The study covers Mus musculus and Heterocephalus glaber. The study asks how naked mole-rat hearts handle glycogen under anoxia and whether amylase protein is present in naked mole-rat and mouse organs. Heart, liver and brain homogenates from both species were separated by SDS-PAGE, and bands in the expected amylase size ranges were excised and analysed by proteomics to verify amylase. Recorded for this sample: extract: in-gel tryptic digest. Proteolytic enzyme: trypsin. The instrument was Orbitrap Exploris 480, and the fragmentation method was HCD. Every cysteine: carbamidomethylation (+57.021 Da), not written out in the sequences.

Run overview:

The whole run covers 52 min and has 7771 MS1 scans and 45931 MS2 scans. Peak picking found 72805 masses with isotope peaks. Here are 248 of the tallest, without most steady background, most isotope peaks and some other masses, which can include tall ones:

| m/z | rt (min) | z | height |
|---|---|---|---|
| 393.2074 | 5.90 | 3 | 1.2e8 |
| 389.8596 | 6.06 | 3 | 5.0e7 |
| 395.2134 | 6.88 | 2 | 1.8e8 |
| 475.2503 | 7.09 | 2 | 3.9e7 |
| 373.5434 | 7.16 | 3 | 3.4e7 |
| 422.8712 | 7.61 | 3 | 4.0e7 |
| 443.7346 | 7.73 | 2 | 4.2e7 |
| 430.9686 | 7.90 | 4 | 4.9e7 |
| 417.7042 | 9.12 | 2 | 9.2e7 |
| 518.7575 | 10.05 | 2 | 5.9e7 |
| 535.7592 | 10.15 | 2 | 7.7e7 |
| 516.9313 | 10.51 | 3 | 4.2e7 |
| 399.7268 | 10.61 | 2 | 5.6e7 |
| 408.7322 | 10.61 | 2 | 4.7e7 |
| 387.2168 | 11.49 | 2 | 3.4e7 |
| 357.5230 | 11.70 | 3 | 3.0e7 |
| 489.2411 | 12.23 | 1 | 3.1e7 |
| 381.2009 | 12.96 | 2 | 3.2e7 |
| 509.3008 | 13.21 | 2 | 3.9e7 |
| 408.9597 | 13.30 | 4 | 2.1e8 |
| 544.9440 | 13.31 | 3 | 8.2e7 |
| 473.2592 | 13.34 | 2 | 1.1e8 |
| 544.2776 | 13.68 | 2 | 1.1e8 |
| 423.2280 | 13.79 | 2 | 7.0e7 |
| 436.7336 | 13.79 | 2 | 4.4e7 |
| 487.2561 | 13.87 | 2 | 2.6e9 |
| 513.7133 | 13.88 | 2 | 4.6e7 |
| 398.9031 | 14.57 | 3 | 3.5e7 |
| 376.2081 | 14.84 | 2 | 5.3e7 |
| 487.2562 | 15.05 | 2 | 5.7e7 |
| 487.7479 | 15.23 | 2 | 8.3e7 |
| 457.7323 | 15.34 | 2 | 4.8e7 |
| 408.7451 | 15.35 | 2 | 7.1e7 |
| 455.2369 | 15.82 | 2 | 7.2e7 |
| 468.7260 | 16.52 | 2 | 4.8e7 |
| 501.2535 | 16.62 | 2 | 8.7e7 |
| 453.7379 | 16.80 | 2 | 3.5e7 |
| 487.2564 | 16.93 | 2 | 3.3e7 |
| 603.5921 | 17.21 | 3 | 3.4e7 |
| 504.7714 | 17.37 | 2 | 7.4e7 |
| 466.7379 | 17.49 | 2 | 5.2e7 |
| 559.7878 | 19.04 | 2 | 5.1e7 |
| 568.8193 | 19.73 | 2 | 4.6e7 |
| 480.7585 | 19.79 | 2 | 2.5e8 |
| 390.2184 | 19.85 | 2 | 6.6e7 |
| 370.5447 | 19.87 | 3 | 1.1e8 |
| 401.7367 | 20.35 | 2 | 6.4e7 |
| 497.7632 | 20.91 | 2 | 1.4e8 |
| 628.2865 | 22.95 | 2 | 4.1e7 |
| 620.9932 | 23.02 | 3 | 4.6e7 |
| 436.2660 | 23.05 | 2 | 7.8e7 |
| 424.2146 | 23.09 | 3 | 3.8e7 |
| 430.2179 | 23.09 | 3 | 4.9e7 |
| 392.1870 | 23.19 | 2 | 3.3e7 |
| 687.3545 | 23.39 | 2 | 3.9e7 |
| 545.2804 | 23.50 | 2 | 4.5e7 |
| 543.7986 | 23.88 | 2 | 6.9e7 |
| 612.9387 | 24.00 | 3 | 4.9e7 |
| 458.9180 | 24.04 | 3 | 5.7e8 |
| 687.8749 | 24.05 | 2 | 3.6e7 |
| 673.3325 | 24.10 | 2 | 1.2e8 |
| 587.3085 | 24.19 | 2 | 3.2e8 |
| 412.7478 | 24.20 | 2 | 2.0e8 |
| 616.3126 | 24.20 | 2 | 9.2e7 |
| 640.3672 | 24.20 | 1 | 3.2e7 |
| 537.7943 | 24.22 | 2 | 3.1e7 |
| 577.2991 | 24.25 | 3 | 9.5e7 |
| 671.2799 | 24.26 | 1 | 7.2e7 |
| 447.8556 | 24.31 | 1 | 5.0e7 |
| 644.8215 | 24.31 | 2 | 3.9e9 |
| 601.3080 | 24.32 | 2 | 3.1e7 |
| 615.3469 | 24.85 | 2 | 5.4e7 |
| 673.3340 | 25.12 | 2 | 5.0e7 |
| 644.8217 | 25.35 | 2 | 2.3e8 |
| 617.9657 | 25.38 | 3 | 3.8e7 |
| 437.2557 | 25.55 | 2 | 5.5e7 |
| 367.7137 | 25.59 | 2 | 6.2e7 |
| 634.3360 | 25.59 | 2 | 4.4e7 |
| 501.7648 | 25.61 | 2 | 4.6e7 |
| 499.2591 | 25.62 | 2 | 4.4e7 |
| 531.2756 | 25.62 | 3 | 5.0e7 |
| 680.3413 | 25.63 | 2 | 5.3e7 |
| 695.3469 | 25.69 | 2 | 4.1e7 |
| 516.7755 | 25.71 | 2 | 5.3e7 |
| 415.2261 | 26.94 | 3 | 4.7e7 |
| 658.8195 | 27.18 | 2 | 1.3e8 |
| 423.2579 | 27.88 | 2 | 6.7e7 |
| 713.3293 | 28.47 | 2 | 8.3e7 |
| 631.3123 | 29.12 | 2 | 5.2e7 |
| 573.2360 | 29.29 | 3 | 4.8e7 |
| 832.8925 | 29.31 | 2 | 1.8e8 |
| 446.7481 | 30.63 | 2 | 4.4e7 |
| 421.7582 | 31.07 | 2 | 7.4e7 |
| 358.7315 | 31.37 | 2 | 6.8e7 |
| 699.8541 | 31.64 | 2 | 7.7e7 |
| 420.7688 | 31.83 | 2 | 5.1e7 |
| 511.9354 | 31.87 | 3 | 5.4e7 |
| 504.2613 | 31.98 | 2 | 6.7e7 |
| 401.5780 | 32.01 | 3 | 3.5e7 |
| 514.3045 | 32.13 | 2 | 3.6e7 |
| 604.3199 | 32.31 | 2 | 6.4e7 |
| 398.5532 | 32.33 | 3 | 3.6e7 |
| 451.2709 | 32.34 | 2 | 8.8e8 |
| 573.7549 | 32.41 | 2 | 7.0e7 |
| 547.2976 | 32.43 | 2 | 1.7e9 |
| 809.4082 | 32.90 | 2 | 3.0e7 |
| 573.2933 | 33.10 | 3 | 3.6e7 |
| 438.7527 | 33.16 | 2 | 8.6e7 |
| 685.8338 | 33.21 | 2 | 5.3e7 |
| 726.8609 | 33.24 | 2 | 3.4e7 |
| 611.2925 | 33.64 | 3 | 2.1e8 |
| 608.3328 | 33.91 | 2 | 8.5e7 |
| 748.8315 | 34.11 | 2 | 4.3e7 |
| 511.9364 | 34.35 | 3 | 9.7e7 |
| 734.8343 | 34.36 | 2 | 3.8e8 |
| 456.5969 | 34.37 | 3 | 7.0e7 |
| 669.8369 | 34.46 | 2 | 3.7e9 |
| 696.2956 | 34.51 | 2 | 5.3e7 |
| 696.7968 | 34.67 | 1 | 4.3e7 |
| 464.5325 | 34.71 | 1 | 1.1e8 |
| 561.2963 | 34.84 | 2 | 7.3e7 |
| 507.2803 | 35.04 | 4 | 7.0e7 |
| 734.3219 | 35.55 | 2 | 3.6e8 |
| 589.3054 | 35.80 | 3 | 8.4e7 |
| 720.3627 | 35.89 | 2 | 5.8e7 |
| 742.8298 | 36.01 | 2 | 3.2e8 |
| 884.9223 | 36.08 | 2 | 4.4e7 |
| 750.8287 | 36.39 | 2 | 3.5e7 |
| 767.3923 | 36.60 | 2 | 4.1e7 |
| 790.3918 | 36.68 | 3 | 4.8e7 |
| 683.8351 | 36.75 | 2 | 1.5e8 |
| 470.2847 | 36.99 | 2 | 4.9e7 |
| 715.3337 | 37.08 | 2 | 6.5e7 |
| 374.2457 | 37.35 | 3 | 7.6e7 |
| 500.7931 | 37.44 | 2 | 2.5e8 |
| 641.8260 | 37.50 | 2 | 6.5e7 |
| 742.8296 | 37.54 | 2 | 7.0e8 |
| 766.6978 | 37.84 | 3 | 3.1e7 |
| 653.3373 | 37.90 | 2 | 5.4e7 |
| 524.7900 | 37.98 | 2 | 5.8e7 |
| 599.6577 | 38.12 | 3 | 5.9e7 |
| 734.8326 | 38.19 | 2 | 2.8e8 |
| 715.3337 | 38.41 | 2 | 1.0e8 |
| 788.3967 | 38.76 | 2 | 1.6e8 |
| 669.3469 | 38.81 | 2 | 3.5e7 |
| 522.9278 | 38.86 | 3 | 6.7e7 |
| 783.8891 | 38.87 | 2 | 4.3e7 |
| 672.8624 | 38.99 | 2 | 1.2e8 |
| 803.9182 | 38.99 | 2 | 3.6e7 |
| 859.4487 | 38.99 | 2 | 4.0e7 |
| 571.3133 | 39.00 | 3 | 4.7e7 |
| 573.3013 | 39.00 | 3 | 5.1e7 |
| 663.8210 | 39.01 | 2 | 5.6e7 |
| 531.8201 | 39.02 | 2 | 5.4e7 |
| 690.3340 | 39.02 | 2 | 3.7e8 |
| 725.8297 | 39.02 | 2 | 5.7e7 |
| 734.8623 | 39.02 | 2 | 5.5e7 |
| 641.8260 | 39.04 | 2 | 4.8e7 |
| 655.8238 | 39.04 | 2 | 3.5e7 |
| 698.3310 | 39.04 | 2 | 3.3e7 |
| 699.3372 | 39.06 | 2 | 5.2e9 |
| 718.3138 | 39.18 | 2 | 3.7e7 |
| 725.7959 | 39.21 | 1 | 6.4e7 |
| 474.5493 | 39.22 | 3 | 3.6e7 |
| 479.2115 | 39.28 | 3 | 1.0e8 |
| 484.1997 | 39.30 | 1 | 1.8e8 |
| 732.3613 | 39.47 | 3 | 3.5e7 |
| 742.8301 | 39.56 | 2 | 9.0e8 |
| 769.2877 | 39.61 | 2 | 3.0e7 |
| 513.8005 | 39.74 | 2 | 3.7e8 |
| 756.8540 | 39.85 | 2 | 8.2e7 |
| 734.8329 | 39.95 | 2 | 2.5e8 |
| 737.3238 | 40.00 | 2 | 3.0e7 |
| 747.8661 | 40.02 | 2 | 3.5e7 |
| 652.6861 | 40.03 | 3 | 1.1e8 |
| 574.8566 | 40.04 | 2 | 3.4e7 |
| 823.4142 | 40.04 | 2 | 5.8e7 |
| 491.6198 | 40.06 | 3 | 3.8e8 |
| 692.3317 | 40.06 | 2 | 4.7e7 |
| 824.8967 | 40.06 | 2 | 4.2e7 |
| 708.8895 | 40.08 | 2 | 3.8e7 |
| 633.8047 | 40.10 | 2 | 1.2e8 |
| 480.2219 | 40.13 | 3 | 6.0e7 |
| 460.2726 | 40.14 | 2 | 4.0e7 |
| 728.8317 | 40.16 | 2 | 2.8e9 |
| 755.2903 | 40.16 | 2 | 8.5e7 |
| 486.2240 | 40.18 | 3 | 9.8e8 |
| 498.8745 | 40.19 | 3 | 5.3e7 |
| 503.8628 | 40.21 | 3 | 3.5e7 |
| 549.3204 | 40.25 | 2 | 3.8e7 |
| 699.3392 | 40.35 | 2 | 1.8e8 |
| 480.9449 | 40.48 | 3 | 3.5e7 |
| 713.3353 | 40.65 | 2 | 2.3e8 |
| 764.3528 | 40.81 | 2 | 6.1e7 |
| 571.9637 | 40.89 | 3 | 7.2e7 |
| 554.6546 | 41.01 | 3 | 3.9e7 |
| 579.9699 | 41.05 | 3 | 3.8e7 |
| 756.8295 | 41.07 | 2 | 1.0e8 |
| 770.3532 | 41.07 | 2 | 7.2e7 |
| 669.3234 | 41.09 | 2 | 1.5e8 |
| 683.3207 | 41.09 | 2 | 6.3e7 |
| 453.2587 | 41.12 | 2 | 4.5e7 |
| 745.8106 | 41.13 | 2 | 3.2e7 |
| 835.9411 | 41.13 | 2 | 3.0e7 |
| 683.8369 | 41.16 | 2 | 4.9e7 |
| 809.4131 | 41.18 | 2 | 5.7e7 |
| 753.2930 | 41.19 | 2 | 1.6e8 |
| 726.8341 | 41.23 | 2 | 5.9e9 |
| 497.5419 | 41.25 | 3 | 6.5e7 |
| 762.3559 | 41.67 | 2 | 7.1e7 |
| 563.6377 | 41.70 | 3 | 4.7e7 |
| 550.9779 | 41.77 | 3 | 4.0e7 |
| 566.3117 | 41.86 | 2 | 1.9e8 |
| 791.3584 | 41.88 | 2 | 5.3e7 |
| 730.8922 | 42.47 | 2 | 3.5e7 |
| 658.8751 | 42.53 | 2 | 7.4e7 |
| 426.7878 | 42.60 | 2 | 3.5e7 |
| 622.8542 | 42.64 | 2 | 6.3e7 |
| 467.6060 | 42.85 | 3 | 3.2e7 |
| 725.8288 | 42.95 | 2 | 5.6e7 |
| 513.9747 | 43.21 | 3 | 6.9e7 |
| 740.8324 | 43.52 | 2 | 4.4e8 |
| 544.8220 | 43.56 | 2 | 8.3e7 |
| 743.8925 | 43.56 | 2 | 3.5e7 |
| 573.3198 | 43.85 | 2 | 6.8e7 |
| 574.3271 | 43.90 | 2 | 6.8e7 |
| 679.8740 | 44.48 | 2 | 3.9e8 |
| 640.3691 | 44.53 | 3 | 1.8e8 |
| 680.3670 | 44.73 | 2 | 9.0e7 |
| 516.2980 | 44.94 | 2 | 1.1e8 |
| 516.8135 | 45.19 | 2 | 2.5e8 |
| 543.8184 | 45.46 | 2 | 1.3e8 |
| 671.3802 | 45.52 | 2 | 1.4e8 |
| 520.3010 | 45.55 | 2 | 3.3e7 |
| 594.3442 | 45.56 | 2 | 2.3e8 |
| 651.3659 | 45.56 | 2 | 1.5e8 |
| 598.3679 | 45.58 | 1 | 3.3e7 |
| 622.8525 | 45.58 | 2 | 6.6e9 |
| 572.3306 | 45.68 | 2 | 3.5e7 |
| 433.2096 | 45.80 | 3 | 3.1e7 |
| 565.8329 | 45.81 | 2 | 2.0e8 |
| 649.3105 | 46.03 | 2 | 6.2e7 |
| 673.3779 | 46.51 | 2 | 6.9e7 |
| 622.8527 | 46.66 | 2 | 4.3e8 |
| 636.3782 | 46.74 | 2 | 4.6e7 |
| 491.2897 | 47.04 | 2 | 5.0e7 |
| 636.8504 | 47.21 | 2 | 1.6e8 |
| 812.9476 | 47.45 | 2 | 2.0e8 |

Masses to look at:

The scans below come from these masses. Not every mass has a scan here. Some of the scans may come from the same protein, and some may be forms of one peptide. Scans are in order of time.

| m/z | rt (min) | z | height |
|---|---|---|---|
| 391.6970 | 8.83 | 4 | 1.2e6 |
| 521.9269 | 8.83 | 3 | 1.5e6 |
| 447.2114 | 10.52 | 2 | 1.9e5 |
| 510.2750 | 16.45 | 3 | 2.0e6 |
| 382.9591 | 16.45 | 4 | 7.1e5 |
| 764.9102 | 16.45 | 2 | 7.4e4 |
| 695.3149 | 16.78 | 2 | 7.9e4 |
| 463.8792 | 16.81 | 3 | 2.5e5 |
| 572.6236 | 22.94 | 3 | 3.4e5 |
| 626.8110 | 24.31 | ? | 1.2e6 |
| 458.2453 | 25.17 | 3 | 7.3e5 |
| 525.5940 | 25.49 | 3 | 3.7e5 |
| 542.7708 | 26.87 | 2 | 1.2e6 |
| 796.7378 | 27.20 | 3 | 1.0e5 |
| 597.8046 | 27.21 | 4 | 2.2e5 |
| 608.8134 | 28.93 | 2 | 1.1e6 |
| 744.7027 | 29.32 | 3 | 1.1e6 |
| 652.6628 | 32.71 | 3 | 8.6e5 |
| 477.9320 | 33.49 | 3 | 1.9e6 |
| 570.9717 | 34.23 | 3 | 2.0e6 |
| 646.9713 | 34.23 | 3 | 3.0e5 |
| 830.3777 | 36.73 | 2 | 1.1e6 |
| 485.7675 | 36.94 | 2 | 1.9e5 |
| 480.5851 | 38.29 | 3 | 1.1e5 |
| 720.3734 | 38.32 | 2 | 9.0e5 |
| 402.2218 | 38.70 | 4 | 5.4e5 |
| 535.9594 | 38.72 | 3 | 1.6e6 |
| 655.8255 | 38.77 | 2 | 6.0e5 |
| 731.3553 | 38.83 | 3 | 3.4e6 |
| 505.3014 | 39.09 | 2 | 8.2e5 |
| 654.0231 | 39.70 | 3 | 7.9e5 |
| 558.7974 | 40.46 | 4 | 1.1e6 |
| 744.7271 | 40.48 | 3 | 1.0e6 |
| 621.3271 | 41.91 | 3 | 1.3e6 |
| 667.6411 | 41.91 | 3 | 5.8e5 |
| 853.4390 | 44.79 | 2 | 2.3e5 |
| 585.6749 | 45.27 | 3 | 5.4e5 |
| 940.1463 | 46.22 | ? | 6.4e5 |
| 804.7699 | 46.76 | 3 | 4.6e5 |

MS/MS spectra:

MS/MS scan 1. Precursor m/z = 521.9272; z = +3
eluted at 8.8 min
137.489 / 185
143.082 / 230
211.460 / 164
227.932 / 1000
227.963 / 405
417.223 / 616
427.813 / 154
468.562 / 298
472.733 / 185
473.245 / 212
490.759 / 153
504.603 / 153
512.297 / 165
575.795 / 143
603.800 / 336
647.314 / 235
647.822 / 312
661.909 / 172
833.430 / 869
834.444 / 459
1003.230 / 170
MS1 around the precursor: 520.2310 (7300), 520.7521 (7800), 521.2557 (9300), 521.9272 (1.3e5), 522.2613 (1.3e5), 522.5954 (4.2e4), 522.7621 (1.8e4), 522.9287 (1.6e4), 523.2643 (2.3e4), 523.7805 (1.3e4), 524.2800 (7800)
Interpretation: AAQSGTSQPSHHSLR
Confidence: probable, 90%
Other possibilities: -
Peak assignments: y(4) at 512.30; y(7) at 833.43; y(7)²⁺ at 417.22; y(11)²⁺ at 603.80; y(12)²⁺ at 647.31; b(2) at 143.08; y(8)-NH3²⁺ at 472.73; y(12)²⁺ iso1 at 647.82

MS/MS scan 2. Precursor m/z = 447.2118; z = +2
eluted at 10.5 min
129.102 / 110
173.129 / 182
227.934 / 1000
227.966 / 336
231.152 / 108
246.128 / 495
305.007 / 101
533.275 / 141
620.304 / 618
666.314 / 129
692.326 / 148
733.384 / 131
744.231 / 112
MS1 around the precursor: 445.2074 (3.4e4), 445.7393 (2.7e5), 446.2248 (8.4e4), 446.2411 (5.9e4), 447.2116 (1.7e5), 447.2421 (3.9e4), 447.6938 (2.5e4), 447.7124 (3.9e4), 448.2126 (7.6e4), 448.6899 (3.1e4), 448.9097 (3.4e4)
Interpretation: CLSTEQR
Confidence: probable, 90%
Other possibilities: -
Peak assignments: y(4) at 533.28; y(5) at 620.30; y(6) at 733.38; a(2) at 246.13

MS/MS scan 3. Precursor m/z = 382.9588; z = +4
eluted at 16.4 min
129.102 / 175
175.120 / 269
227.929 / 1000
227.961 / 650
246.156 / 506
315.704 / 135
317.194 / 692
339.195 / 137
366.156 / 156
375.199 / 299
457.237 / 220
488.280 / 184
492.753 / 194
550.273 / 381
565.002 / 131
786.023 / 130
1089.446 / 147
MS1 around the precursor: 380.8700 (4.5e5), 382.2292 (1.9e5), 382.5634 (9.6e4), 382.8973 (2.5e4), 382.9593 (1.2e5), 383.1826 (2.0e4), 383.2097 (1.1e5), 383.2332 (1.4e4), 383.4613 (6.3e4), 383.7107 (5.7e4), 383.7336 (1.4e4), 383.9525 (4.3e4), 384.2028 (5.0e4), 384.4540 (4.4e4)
Interpretation: LKREQEEADIAAR
Confidence: secure, 99%
Other possibilities: -
Peak assignments: y(1) at 175.12; y(2) at 246.16; y(3) at 317.19; b(7)²⁺ at 457.24; b(8)²⁺ at 492.75; b(9)²⁺ at 550.27

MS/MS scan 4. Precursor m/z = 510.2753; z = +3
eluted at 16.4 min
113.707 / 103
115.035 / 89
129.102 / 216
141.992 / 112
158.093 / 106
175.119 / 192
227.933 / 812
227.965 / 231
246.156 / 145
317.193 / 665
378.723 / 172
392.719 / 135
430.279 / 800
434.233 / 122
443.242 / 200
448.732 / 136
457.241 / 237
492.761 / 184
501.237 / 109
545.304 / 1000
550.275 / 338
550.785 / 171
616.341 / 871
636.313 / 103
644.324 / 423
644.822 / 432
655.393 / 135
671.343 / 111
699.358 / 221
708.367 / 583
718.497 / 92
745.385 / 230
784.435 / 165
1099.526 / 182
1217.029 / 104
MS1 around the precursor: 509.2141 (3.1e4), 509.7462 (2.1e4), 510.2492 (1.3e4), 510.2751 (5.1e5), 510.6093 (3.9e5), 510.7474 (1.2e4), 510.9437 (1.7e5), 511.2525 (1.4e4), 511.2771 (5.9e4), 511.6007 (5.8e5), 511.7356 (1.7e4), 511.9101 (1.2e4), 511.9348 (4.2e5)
Same neutral mass as scan 3, at another charge and at about the same time. Recurring here: that scan's b(7)²⁺, b(8)²⁺, b(9)²⁺, y(1), y(2) and y(3).
Interpretation: LKREQEEADIAAR
Confidence: secure, 99%
Other possibilities: -
Peak assignments: y(1) at 175.12; y(2) at 246.16; y(3) at 317.19; y(4) at 430.28; y(5) at 545.30; y(6) at 616.34; y(7) at 745.39; y(11)²⁺ at 644.32; y(12)²⁺ at 708.37; b(5) at 655.39; b(6) at 784.44; b(6)²⁺ at 392.72; b(7)²⁺ at 457.24; b(8)²⁺ at 492.76; b(9)²⁺ at 550.28; y(1)-NH3 at 158.09; y(12)-H2O²⁺ at 699.36; b(7)-NH3²⁺ at 448.73; y(11)²⁺ iso1 at 644.82

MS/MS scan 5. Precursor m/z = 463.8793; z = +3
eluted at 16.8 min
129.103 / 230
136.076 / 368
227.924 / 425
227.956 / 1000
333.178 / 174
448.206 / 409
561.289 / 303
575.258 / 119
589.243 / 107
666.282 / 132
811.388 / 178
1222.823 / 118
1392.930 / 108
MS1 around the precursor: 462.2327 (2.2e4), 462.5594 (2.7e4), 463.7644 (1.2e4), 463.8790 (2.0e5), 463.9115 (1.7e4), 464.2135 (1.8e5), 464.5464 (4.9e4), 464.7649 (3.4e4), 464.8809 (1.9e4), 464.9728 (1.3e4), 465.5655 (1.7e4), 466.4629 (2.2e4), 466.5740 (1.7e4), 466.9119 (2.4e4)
Interpretation: SKSEM[Oxidation]SYIDGEK
Confidence: probable, 90%
Other possibilities: -
Peak assignments: y(3) at 333.18; y(4) at 448.21; y(5) at 561.29; y(7) at 811.39; b(6) at 666.28; y(1)-H2O at 129.10; imm. Y at 136.08

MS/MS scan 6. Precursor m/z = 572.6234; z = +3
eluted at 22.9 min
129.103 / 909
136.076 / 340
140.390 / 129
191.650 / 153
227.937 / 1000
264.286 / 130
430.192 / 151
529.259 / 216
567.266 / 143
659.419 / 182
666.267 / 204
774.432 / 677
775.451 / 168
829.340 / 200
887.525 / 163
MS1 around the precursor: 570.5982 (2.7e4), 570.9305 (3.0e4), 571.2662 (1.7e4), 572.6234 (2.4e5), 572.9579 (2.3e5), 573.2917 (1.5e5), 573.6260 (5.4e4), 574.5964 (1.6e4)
Relative to scan 5, this peptide measures about 326.23 Da heavier. Recurring here: that scan's b(6). Moved by the same mass: scan 5's y(3) to 659.42 (y(6) here), y(4) to 774.43 (y(7) here), y(5) to 887.53 (y(8) here).
Interpretation: SKSEM[Oxidation]SYIDGEKVVK
Confidence: probable, 90%
Other possibilities: -
Peak assignments: y(6) at 659.42; y(7) at 774.43; y(8) at 887.53; b(6) at 666.27; b(7) at 829.34; y(1)-H2O at 129.10; int(DGEK) at 430.19; imm. Y at 136.08

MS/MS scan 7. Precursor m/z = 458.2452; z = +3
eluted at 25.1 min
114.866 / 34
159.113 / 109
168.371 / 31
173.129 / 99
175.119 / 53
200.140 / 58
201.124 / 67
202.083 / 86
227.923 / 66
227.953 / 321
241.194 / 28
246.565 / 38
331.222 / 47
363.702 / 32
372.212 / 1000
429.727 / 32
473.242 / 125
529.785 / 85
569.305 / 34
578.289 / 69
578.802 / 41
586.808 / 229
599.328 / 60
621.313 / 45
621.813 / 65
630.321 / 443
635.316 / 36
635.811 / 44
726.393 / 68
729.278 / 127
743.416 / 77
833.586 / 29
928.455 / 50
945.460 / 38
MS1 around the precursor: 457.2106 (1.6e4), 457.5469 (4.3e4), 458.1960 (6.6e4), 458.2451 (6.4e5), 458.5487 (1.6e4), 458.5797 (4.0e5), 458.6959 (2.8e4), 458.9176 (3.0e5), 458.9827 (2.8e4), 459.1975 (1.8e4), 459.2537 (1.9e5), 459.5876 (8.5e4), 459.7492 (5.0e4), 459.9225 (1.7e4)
Interpretation: LSNLSDPVSERR
Confidence: secure, 99%
Other possibilities: -
Peak assignments: y(1) at 175.12; y(2) at 331.22; y(6) at 743.42; y(6)²⁺ at 372.21; y(7)²⁺ at 429.73; y(8)²⁺ at 473.24; y(9)²⁺ at 529.79; y(10)²⁺ at 586.81; b(2) at 201.12; y(6)-NH3 at 726.39; y(6)-NH3²⁺ at 363.70; y(8)-NH3 at 928.46; y(10)-NH3²⁺ at 578.29; y(11)-H2O²⁺ at 621.31; y(11)-NH3²⁺ at 621.81; a(2) at 173.13; int(SN) at 202.08; int(PVSER) at 569.31

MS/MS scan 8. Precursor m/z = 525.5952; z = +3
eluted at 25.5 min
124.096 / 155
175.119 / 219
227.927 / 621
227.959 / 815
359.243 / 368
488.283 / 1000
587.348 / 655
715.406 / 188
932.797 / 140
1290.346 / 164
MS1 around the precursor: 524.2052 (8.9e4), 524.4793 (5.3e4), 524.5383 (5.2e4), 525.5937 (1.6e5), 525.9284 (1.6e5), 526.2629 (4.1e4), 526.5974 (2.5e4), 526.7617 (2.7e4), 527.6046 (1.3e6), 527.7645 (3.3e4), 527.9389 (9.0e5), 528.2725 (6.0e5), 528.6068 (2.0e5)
Interpretation: GKSEVDEN[Deamidated]GAVEIAR
Confidence: probable, 90%
Other possibilities: -
Peak assignments: y(1) at 175.12; y(3) at 359.24; y(4) at 488.28; y(5) at 587.35; y(7) at 715.41

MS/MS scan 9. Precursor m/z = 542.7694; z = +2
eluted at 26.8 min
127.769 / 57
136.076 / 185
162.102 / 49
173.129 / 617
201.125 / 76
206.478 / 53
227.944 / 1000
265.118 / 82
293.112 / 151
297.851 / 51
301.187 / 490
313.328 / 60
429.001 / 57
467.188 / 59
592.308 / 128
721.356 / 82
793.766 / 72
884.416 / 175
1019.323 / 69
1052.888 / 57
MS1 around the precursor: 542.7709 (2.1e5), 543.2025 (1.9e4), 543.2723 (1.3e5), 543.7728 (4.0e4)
Interpretation: SIYEYQPGK
Confidence: secure, 99%
Other possibilities: -
Peak assignments: y(3) at 301.19; y(5) at 592.31; y(6) at 721.36; y(7) at 884.42; b(2) at 201.13; a(2) at 173.13; int(YE-CO) at 265.12; int(YE) at 293.11; imm. Y at 136.08

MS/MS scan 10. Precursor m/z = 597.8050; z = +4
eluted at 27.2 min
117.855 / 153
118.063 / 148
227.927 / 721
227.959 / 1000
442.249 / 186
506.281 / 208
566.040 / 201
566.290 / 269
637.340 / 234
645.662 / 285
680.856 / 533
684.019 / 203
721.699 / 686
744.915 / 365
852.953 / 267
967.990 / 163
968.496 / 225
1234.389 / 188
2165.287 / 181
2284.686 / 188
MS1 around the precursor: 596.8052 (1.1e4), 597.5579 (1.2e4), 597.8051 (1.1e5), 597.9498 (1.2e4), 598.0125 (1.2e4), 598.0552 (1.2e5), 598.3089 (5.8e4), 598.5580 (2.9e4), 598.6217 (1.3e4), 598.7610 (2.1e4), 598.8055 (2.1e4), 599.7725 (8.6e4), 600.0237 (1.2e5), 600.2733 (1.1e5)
Interpretation: AGPDLTESEKSYVQPQAQQRR
Confidence: probable, 90%
Other possibilities: -
Peak assignments: y(7)²⁺ at 442.25; y(8)²⁺ at 506.28; y(10)²⁺ at 637.34; y(11)²⁺ at 680.86; y(12)²⁺ at 744.92; y(14)²⁺ at 852.95; y(16)²⁺ at 967.99; y(16)³⁺ at 645.66; y(18)³⁺ at 721.70; y(16)²⁺ iso1 at 968.50

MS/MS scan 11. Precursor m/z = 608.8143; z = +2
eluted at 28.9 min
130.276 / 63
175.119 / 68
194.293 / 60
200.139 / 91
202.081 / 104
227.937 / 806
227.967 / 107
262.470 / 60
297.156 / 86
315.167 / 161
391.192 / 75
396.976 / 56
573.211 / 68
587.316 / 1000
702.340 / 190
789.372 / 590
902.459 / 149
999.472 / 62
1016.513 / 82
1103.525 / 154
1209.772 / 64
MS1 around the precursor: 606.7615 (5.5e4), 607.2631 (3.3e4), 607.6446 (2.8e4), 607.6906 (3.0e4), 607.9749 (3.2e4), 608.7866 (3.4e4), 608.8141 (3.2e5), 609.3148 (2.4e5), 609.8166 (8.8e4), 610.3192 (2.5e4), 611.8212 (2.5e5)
Interpretation: LSNLSDPVSER
Confidence: secure, 99%
Other possibilities: -
Peak assignments: y(1) at 175.12; y(3) at 391.19; y(5) at 587.32; y(6) at 702.34; y(7) at 789.37; y(8) at 902.46; y(9) at 1016.51; y(10) at 1103.53; b(3) at 315.17; y(9)-NH3 at 999.47; b(3)-H2O at 297.16; int(SN) at 202.08

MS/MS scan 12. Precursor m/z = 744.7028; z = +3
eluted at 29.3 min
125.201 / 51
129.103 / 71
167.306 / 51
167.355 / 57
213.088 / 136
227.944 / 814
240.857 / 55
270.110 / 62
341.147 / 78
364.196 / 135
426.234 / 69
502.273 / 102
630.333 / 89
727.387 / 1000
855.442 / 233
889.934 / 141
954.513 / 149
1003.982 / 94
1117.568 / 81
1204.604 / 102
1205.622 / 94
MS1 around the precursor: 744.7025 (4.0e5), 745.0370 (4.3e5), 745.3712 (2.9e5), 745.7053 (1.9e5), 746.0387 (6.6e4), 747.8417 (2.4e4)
Interpretation: AGPDLTESEKSYVQPQAQQR
Confidence: secure, 99%
Other possibilities: -
Peak assignments: y(4) at 502.27; y(5) at 630.33; y(6) at 727.39; y(6)²⁺ at 364.20; y(7) at 855.44; y(8) at 954.51; y(9) at 1117.57; y(10) at 1204.60; y(15)²⁺ at 889.93; y(17)²⁺ at 1003.98; b(4) at 341.15; int(PD) at 213.09; int(GPD) at 270.11

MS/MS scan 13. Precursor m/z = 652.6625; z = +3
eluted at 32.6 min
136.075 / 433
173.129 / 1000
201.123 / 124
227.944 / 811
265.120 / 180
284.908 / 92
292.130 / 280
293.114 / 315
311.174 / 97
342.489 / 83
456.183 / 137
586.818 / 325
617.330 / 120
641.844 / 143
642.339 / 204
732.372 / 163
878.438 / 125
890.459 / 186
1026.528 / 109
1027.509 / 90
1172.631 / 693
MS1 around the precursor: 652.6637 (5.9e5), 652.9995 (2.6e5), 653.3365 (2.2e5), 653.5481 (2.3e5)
Interpretation: SIYEYQPGKSSVLNNEK
Confidence: probable, 90%
Other possibilities: -
Peak assignments: y(5) at 617.33; y(8) at 890.46; y(11) at 1172.63; y(11)²⁺ at 586.82; y(13)²⁺ at 732.37; y(15)²⁺ at 878.44; b(2) at 201.12; y(12)-H2O²⁺ at 641.84; y(12)-NH3²⁺ at 642.34; a(2) at 173.13; int(YE-CO) at 265.12; int(YQ) at 292.13; int(YE) at 293.11; imm. Y at 136.08

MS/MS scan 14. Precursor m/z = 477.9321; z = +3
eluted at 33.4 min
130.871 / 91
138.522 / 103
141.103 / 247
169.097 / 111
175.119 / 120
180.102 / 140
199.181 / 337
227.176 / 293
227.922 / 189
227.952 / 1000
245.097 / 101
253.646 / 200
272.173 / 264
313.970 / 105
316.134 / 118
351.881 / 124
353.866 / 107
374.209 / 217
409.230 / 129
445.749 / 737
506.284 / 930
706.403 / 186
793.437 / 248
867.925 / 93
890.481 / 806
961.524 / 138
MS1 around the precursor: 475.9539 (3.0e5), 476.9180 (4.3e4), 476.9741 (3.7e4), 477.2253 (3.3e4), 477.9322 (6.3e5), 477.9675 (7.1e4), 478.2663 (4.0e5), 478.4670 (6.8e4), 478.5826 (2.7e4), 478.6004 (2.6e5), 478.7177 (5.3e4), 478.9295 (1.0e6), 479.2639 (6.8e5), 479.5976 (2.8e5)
Interpretation: IIM[Oxidation]PAPSSLPHPR
Confidence: uncertain, 50%
Other possibilities: LIM[Oxidation]PAPSSLPHPR [uncertain, 50%]
The I/L forms fit the peaks equally well.
Peak assignments under the best match: y(1) at 175.12; y(2) at 272.17; y(3) at 409.23; y(4) at 506.28; y(4)²⁺ at 253.65; y(6) at 706.40; y(7) at 793.44; y(8) at 890.48; y(8)²⁺ at 445.75; y(9) at 961.52; b(2) at 227.18; b(3) at 374.21; a(2) at 199.18; int(PA-CO) at 141.10; int(PA) at 169.10; int(M[Oxidation]P) at 245.10; int(M[Oxidation]PA) at 316.13

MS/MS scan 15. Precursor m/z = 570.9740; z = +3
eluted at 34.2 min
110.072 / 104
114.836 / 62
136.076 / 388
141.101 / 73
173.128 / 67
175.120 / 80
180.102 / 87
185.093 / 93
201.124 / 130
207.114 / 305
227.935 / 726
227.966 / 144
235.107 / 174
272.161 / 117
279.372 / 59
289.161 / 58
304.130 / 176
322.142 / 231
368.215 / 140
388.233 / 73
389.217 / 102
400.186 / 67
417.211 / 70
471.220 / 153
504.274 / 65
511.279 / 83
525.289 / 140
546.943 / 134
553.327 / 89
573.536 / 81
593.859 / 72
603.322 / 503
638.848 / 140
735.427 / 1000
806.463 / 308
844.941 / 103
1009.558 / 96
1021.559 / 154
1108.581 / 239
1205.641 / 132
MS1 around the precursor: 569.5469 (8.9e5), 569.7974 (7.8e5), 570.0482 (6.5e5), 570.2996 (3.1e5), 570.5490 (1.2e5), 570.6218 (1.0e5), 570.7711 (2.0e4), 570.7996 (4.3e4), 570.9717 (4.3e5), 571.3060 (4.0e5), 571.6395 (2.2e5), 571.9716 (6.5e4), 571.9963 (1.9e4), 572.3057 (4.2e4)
Interpretation: AYSLAPSSQAPLHVNR
Confidence: probable, 90%
Other possibilities: -
Peak assignments: y(1) at 175.12; y(2) at 289.16; y(3) at 388.23; y(4) at 525.29; y(6) at 735.43; y(6)²⁺ at 368.22; y(7) at 806.46; y(9) at 1021.56; y(9)²⁺ at 511.28; y(10) at 1108.58; y(11) at 1205.64; y(12)²⁺ at 638.85; b(2) at 235.11; b(3) at 322.14; b(6) at 603.32; b(3)-H2O at 304.13; b(4)-H2O at 417.21; a(2) at 207.11; int(SL-CO) at 173.13; int(PS) at 185.09; int(SL) at 201.12; int(SLA) at 272.16; int(PSSQ) at 400.19; int(PSSQA) at 471.22; imm. H at 110.07; imm. Y at 136.08

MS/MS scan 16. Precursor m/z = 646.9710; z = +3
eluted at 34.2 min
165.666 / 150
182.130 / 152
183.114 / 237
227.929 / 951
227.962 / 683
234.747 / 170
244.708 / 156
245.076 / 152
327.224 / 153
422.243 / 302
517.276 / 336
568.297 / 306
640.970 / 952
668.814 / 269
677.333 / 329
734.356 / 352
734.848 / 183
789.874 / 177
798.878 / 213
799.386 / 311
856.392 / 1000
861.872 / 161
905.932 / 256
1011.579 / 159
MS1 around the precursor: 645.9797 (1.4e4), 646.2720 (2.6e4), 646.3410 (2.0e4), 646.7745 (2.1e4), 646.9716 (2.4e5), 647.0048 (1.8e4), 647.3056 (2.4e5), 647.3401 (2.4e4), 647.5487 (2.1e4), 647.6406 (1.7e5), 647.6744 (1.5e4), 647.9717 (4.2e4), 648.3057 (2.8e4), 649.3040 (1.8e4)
Interpretation: QVDENW[Dioxidation]YEGRIPGTSR
Confidence: probable, 90%
Other possibilities: -
Peak assignments: y(5) at 517.28; y(8)²⁺ at 422.24; y(10)²⁺ at 568.30; y(11)²⁺ at 677.33; y(12)²⁺ at 734.36; y(13)²⁺ at 798.88; y(14)²⁺ at 856.39; y(15)²⁺ at 905.93; y(11)-NH3²⁺ at 668.81; y(13)-H2O²⁺ at 789.87; p-H2O³⁺ at 640.97; int(DE) at 245.08; y(13)²⁺ iso1 at 799.39

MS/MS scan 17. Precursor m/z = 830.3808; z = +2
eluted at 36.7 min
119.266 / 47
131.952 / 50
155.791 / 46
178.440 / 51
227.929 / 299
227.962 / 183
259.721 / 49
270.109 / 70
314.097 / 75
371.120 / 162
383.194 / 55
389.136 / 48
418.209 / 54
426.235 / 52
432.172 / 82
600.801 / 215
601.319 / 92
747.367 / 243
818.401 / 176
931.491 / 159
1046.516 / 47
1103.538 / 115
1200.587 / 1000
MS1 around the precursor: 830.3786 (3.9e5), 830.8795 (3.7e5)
Interpretation: ESDGAPGDLASLENER
Confidence: secure, 99%
Other possibilities: -
Peak assignments: y(3) at 418.21; y(6) at 747.37; y(7) at 818.40; y(8) at 931.49; y(9) at 1046.52; y(10) at 1103.54; y(11) at 1200.59; y(11)²⁺ at 600.80; b(4) at 389.14; b(3)-H2O at 314.10; b(4)-H2O at 371.12; int(PGD) at 270.11; int(PGDL) at 383.19

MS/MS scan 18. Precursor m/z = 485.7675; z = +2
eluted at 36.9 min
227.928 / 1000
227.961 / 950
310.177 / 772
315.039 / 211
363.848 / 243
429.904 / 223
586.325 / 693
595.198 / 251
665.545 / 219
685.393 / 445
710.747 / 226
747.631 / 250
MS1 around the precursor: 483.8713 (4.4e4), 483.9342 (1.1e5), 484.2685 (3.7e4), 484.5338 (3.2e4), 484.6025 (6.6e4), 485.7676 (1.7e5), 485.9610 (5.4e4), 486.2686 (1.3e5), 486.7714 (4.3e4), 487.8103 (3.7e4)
Interpretation: GDIVYIYK
Confidence: probable, 90%
Other possibilities: -
Peak assignments: y(2) at 310.18; y(4) at 586.33; y(5) at 685.39

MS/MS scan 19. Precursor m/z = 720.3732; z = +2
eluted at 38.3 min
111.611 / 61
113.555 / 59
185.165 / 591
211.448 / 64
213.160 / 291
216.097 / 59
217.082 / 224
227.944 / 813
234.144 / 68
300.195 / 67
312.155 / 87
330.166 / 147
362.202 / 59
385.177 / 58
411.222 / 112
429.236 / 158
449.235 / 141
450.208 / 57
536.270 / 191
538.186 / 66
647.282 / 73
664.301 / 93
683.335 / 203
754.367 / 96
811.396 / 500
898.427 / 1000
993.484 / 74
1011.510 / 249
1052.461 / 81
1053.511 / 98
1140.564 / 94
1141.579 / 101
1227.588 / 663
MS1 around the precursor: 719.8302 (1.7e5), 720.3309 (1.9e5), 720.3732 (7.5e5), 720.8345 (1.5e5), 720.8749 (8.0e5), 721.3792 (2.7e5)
Interpretation: VISELSGAFSSQSK
Confidence: secure, 99%
Other possibilities: -
Peak assignments: y(2) at 234.14; y(3) at 362.20; y(4) at 449.24; y(5) at 536.27; y(6) at 683.34; y(7) at 754.37; y(8) at 811.40; y(9) at 898.43; y(10) at 1011.51; y(11) at 1140.56; y(12) at 1227.59; b(2) at 213.16; b(3) at 300.20; b(4) at 429.24; b(4)-H2O at 411.22; a(2) at 185.17; int(SQ) at 216.10; int(SE) at 217.08; int(ISE-H2O) at 312.16; int(ISE) at 330.17

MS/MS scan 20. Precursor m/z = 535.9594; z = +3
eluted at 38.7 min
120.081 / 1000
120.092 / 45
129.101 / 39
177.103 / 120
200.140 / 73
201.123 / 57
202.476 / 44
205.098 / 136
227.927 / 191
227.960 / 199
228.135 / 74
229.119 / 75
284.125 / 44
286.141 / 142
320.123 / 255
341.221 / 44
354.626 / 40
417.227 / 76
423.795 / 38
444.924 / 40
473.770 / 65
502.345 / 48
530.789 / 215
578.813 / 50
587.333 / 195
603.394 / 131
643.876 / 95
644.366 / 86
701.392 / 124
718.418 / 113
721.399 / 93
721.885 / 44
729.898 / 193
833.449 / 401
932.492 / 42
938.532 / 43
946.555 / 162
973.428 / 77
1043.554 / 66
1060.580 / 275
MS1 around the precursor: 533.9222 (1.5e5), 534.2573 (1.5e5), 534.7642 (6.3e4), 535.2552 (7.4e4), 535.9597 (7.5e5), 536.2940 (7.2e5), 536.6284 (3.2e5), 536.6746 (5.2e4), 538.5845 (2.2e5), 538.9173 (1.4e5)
Interpretation: FGDLLNIDDTAKRK
Confidence: secure, 99%
Other possibilities: -
Peak assignments: y(4) at 502.35; y(5) at 603.39; y(6) at 718.42; y(7) at 833.45; y(7)²⁺ at 417.23; y(8)²⁺ at 473.77; y(9) at 1060.58; y(9)²⁺ at 530.79; y(10)²⁺ at 587.33; y(11)²⁺ at 643.88; y(12)²⁺ at 701.39; y(13)²⁺ at 729.90; b(2) at 205.10; b(3) at 320.12; y(1)-H2O at 129.10; y(9)-NH3 at 1043.55; y(10)-NH3²⁺ at 578.81; a(2) at 177.10; int(AK) at 200.14; int(DL-CO) at 201.12; int(LN) at 228.14; int(DL) at 229.12; int(GDL) at 286.14; int(LLN) at 341.22; imm. F at 120.08

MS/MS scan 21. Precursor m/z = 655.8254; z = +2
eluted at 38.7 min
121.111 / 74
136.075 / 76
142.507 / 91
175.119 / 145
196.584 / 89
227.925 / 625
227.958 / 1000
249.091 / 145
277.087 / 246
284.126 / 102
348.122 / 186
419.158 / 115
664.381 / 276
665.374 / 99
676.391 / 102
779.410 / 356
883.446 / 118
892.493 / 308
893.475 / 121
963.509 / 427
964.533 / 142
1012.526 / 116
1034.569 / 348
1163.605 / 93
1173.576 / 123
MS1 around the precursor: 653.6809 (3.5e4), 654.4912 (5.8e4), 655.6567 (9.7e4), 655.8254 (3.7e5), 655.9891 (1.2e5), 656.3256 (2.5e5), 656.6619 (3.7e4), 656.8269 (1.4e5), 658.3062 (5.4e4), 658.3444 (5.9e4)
Interpretation: M[Oxidation]EAALDNYVIR
Confidence: secure, 99%
Other possibilities: -
Peak assignments: y(1) at 175.12; y(5) at 664.38; y(6) at 779.41; y(7) at 892.49; y(8) at 963.51; y(9) at 1034.57; y(10) at 1163.61; b(2) at 277.09; b(3) at 348.12; b(4) at 419.16; b(3)-CH4SO at 284.13; a(2) at 249.09; imm. Y at 136.08

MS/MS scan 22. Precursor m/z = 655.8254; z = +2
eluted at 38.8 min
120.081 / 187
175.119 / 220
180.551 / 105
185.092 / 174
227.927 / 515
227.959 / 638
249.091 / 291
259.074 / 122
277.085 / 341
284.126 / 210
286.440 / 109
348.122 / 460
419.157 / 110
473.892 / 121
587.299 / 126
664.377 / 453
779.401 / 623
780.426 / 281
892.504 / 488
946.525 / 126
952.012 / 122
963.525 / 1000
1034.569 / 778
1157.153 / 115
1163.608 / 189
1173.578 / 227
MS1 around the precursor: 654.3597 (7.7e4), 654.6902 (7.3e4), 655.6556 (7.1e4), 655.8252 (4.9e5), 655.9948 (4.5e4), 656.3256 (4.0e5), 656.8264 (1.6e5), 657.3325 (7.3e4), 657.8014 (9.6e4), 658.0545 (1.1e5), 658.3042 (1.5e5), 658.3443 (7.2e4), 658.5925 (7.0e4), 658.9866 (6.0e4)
Same precursor as scan 21 and at about the same time. Recurring here: that scan's b(3), b(4), y(1), y(5), y(6), y(8), y(9) and y(10).
Interpretation: M[Oxidation]EAALDNYVIR
Confidence: secure, 99%
Other possibilities: -
Peak assignments: y(1) at 175.12; y(5) at 664.38; y(6) at 779.40; y(8) at 963.53; y(9) at 1034.57; y(10) at 1163.61; b(2) at 277.09; b(3) at 348.12; b(4) at 419.16; b(2)-H2O at 259.07; b(3)-CH4SO at 284.13; a(2) at 249.09

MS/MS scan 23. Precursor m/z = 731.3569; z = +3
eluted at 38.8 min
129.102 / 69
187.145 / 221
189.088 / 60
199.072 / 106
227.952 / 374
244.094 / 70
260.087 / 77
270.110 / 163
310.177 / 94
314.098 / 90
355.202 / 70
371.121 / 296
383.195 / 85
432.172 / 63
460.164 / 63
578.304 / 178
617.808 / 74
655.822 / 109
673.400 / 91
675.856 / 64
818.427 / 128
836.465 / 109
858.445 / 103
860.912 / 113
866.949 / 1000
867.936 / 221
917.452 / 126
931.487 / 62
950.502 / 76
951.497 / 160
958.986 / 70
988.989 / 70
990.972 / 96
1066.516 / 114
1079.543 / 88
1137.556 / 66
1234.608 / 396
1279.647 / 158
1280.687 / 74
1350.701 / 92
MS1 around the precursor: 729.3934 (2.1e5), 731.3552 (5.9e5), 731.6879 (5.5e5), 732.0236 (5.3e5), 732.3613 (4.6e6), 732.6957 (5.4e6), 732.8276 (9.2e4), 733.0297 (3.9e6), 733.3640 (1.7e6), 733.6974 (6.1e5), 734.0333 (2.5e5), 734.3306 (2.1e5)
Relative to scan 17, the neutral mass is about 532.30 Da heavier. Shifted by that mass, divided by the ion's charge: that scan's y(3) to 950.50 (y(7) here), y(6) to 1279.65 (y(10) here), y(7) to 1350.70 (y(11) here), y(11)²⁺ to 866.95 (y(15)²⁺ here).
Interpretation: ESDGAPGDLASLENERQIYK
Confidence: probable, 90%
Other possibilities: -
Peak assignments: y(2) at 310.18; y(6) at 836.47; y(7) at 950.50; y(8) at 1079.54; y(10) at 1279.65; y(11) at 1350.70; y(11)²⁺ at 675.86; y(14)²⁺ at 818.43; y(15)²⁺ at 866.95; b(5) at 460.16; y(1)-H2O at 129.10; y(15)-NH3²⁺ at 858.45; b(2)-H2O at 199.07; b(3)-H2O at 314.10; b(4)-H2O at 371.12; a(2) at 189.09; a(5) at 432.17; int(EN) at 244.09; int(SDG) at 260.09; int(PGD) at 270.11; int(PGDL) at 383.20

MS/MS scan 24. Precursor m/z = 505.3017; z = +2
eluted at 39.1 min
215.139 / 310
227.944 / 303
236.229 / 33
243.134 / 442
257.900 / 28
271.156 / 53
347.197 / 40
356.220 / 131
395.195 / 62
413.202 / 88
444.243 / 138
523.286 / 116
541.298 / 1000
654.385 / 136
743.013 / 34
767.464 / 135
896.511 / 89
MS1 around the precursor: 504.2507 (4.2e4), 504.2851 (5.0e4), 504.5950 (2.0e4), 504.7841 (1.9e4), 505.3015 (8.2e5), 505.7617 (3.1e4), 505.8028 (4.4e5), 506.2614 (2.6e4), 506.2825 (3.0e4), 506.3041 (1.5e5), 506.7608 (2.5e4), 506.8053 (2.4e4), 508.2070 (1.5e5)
Interpretation: IELLPPAEK
Confidence: secure, 99%
Other possibilities: -
Peak assignments: y(3) at 347.20; y(4) at 444.24; y(5) at 541.30; y(5)²⁺ at 271.16; y(6) at 654.39; y(7) at 767.46; y(8) at 896.51; b(2) at 243.13; b(3) at 356.22; y(5)-H2O at 523.29; a(2) at 215.14; int(PPAE) at 395.20

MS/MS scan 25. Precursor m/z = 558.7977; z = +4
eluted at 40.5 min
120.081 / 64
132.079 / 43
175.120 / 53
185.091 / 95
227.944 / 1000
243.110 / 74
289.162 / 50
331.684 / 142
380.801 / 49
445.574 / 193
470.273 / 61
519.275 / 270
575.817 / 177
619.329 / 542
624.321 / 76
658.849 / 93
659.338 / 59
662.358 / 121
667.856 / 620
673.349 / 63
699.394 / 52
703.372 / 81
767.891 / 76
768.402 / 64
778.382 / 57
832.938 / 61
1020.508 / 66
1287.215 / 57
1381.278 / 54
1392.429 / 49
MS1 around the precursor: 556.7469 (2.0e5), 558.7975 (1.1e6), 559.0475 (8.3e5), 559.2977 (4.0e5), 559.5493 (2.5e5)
Interpretation: NQKVVEEAPSIFLDTETRR
Confidence: secure, 99%
Other possibilities: -
Peak assignments: y(1) at 175.12; y(5) at 662.36; y(5)²⁺ at 331.68; y(8)²⁺ at 519.28; y(9)²⁺ at 575.82; y(10)²⁺ at 619.33; y(11)²⁺ at 667.86; y(11)³⁺ at 445.57; y(12)²⁺ at 703.37; y(13)²⁺ at 767.89; b(2) at 243.11; b(4) at 470.27; y(8)-NH3 at 1020.51; y(11)-H2O²⁺ at 658.85; y(11)-NH3²⁺ at 659.34; int(PS) at 185.09; imm. F at 120.08

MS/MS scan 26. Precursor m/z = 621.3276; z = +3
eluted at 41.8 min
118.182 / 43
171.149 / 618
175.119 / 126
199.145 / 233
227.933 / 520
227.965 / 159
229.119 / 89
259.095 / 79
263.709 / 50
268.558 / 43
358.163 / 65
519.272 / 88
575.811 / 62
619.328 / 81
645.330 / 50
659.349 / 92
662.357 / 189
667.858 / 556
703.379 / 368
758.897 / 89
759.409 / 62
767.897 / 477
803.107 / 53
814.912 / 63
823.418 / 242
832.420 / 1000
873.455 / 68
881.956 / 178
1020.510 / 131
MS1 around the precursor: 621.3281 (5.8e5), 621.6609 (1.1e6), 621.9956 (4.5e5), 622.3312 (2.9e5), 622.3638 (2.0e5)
Against scan 25, this peptide measures about 370.20 Da lighter. Recurring here: that scan's y(1), y(5), y(8)²⁺, y(9)²⁺, y(10)²⁺, y(11)²⁺, y(12)²⁺ and y(13)²⁺.
Interpretation: VVEEAPSIFLDTETRR
Confidence: secure, 99%
Other possibilities: -
Peak assignments: y(1) at 175.12; y(5) at 662.36; y(8)²⁺ at 519.27; y(9)²⁺ at 575.81; y(10)²⁺ at 619.33; y(11)²⁺ at 667.86; y(12)²⁺ at 703.38; y(13)²⁺ at 767.90; y(14)²⁺ at 832.42; y(15)²⁺ at 881.96; b(2) at 199.15; y(5)-NH3 at 645.33; y(7)-NH3 at 873.46; y(8)-NH3 at 1020.51; y(11)-NH3²⁺ at 659.35; y(13)-H2O²⁺ at 758.90; y(14)-H2O²⁺ at 823.42; a(2) at 171.15; int(VE) at 229.12; int(EE) at 259.10; int(VEE) at 358.16

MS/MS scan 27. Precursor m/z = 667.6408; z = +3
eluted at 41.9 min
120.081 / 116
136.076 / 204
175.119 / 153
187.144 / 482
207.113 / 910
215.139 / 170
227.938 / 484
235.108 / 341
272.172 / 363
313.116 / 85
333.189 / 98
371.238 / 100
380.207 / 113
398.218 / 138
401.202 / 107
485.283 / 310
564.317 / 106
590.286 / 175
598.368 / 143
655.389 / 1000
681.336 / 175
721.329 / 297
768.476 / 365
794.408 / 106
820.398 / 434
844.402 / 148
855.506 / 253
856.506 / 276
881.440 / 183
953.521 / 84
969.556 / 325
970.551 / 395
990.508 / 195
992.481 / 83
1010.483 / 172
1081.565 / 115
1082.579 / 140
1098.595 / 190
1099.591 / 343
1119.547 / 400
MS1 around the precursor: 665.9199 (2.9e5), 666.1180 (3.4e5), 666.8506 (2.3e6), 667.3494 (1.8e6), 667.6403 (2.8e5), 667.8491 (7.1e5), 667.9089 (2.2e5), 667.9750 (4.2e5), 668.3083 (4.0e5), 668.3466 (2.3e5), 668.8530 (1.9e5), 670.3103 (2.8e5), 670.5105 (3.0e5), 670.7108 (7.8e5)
Interpretation: HFIPADYM[Oxidation]ESTEEFIR
Confidence: secure, 99%
Other possibilities: -
Peak assignments: y(1) at 175.12; y(4) at 564.32; y(6) at 794.41; y(7) at 881.44; y(8) at 1010.48; b(3) at 398.22; b(6) at 681.34; b(7) at 844.40; y(8)-H2O at 992.48; b(3)-H2O at 380.21; imm. F at 120.08; imm. Y at 136.08
Likely interfering peptide: SFENSLGINVPR, charge 2, m/z 666.85; its peaks: b(2) at 235.11; y(2) at 272.17; y(4) at 485.28; y(5) at 598.37; y(6) at 655.39; y(7) at 768.48; y(8) at 855.51; y(9) at 969.56; y(10) at 1098.60

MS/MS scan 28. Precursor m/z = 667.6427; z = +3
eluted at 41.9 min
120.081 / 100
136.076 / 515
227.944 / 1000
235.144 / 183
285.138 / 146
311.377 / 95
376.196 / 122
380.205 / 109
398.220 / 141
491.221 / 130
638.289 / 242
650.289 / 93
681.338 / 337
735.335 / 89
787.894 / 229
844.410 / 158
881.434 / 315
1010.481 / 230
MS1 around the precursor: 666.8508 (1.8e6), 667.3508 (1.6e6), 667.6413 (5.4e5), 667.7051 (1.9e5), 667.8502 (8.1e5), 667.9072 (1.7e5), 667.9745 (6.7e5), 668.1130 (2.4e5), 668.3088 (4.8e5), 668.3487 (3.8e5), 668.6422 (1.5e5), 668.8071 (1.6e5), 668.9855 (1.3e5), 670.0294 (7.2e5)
Same precursor as scan 27 and at about the same time. The peaks in common include that scan's b(3), b(6), b(7), y(7) and y(8).
Interpretation: HFIPADYM[Oxidation]ESTEEFIR
Confidence: probable, 90%
Other possibilities: -
Peak assignments: y(7) at 881.43; y(8) at 1010.48; b(2) at 285.14; b(3) at 398.22; b(6) at 681.34; b(7) at 844.41; b(3)-H2O at 380.21; imm. F at 120.08; imm. Y at 136.08

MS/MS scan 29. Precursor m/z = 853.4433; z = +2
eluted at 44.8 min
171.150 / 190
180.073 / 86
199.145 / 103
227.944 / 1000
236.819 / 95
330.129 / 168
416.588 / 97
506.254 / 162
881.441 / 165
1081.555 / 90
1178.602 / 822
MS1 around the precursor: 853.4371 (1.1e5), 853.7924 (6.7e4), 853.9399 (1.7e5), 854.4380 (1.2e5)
Interpretation: VVEEAPSIFLDTETR
Confidence: probable, 90%
Other possibilities: -
Peak assignments: y(4) at 506.25; y(7) at 881.44; y(9) at 1081.56; y(10) at 1178.60; b(2) at 199.15; a(2) at 171.15; int(EEA) at 330.13

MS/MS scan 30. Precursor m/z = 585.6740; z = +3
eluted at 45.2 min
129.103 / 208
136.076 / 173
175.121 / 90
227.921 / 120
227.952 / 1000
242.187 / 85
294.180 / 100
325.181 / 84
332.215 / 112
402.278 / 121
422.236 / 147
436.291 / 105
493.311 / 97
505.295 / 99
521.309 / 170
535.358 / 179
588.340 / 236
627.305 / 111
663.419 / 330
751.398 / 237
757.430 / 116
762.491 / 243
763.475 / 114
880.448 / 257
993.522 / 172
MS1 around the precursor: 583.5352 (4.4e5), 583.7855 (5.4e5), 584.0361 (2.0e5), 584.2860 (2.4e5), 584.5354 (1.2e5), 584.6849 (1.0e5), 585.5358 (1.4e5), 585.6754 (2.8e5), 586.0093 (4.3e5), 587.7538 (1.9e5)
Interpretation: KLPPVQVLEYGEAIAK
Confidence: secure, 99%
Other possibilities: -
Peak assignments: y(4) at 402.28; y(6) at 588.34; y(7) at 751.40; y(8) at 880.45; y(9) at 993.52; y(14)²⁺ at 757.43; b(2) at 242.19; b(4) at 436.29; b(5) at 535.36; b(6) at 663.42; b(6)²⁺ at 332.22; b(7) at 762.49; y(1)-H2O at 129.10; int(PPV) at 294.18; int(PPVQV) at 521.31; imm. Y at 136.08

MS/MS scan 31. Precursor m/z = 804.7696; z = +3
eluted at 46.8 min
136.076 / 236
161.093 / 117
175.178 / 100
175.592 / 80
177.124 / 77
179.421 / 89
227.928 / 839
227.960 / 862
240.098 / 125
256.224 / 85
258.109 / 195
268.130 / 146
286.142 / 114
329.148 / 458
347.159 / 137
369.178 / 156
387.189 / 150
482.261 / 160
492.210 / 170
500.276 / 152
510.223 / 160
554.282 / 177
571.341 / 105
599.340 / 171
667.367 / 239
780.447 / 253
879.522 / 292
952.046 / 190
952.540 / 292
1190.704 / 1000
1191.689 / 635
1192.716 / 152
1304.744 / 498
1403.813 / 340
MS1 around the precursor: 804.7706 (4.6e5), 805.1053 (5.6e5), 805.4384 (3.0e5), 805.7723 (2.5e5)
Interpretation: TSSAYPSTTIVNPTIVLLQHNR
Confidence: probable, 90%
Other possibilities: -
Peak assignments: y(4) at 554.28; y(5) at 667.37; y(6) at 780.45; y(7) at 879.52; y(10) at 1190.70; y(11) at 1304.74; y(12) at 1403.81; y(17)²⁺ at 952.05; b(4) at 347.16; b(5) at 510.22; b(3)-H2O at 258.11; b(4)-H2O at 329.15; b(5)-H2O at 492.21; a(2) at 161.09; int(PST-H2O) at 268.13; int(PST) at 286.14; int(PSTT) at 387.19; int(PSTTI) at 500.28; int(PSTTIV) at 599.34; imm. Y at 136.08; y(17)²⁺ iso1 at 952.54

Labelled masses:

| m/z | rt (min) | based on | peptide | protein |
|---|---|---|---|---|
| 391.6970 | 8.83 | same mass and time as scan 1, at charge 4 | AAQSGTSQPSHHSLR | Sorbs1 |
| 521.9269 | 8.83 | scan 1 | AAQSGTSQPSHHSLR | Sorbs1 |
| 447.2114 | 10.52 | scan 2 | CLSTEQR | Sorbs1 |
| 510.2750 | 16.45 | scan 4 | LKREQEEADIAAR | Sorbs1 |
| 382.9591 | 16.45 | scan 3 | LKREQEEADIAAR | Sorbs1 |
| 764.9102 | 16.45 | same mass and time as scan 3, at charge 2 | LKREQEEADIAAR | Sorbs1 |
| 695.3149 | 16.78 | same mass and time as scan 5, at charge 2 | SKSEM[Oxidation]SYIDGEK | Sorbs1 |
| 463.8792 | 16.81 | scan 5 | SKSEM[Oxidation]SYIDGEK | Sorbs1 |
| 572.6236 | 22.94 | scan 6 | SKSEM[Oxidation]SYIDGEKVVK | Sorbs1 |
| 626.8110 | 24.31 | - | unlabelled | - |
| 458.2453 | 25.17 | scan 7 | LSNLSDPVSERR | Sorbs1 |
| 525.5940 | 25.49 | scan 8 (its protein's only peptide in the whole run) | GKSEVDEN[Deamidated]GAVEIAR | PRKAR2B (rests on one peptide) |
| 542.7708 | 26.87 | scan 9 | SIYEYQPGK | Sorbs1 |
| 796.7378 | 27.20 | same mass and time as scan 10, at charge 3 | AGPDLTESEKSYVQPQAQQRR | Sorbs1 |
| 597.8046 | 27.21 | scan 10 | AGPDLTESEKSYVQPQAQQRR | Sorbs1 |
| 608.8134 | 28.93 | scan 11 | LSNLSDPVSER | Sorbs1 |
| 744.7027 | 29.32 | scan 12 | AGPDLTESEKSYVQPQAQQR | Sorbs1 |
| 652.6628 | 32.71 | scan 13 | SIYEYQPGKSSVLNNEK | Sorbs1 |
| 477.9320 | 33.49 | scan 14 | IIM[Oxidation]PAPSSLPHPR (I or L uncertain) | Sorbs1 |
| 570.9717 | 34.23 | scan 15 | AYSLAPSSQAPLHVNR | Sorbs1 |
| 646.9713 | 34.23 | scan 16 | QVDENW[Dioxidation]YEGRIPGTSR | Sorbs1 |
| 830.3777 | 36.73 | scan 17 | ESDGAPGDLASLENER | Sorbs1 |
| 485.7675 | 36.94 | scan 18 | GDIVYIYK | Sorbs1 |
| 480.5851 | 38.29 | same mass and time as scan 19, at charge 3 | VISELSGAFSSQSK | Sorbs1 |
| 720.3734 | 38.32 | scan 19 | VISELSGAFSSQSK | Sorbs1 |
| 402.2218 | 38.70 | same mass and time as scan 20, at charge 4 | FGDLLNIDDTAKRK | Sorbs1 |
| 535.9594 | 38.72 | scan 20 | FGDLLNIDDTAKRK | Sorbs1 |
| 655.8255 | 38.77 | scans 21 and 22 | M[Oxidation]EAALDNYVIR | Pcca |
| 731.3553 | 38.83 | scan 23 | ESDGAPGDLASLENERQIYK | Sorbs1 |
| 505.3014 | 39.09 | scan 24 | IELLPPAEK | Sorbs1 |
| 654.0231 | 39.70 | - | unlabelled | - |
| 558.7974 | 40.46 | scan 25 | NQKVVEEAPSIFLDTETRR | Pcca |
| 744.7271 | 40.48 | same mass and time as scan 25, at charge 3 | NQKVVEEAPSIFLDTETRR | Pcca |
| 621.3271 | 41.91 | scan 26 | VVEEAPSIFLDTETRR | Pcca |
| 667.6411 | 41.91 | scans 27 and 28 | HFIPADYM[Oxidation]ESTEEFIR | Sorbs1 |
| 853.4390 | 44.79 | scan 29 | VVEEAPSIFLDTETR | Pcca |
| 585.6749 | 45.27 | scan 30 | KLPPVQVLEYGEAIAK | Sorbs1 |
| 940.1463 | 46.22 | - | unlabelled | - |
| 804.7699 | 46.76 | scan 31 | TSSAYPSTTIVNPTIVLLQHNR | Sorbs1 |

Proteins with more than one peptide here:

- Scans 1, 2, 3, 4, 5, 6, 7, 9, 10, 11, 12, 13, 14, 15, 16, 17, 18, 19, 20, 23, 24, 27, 28, 30 and 31: 23 peptides of Sorbin and SH3 domain-containing protein 1 isoform X16 (Sorbs1, A0AAX6SIR1, Heterocephalus glaber). These scans cover residues 322-343, 349-360, 503-517, 558-574, 688-707, 744-759, 775-787, 805-818, 845-852, 875-883, 888-903, 927-942, 990-1002, 1089-1104, 1131-1144, 1187-1193 and 1233-1268 of its 1339 residues.
- Scans 21, 22, 25, 26 and 29: 4 peptides of Propionyl-CoA carboxylase alpha chain, mitochondrial (Pcca, A0AAX6RGC5, Heterocephalus glaber). These scans cover residues 296-314 and 466-476 of its 757 residues.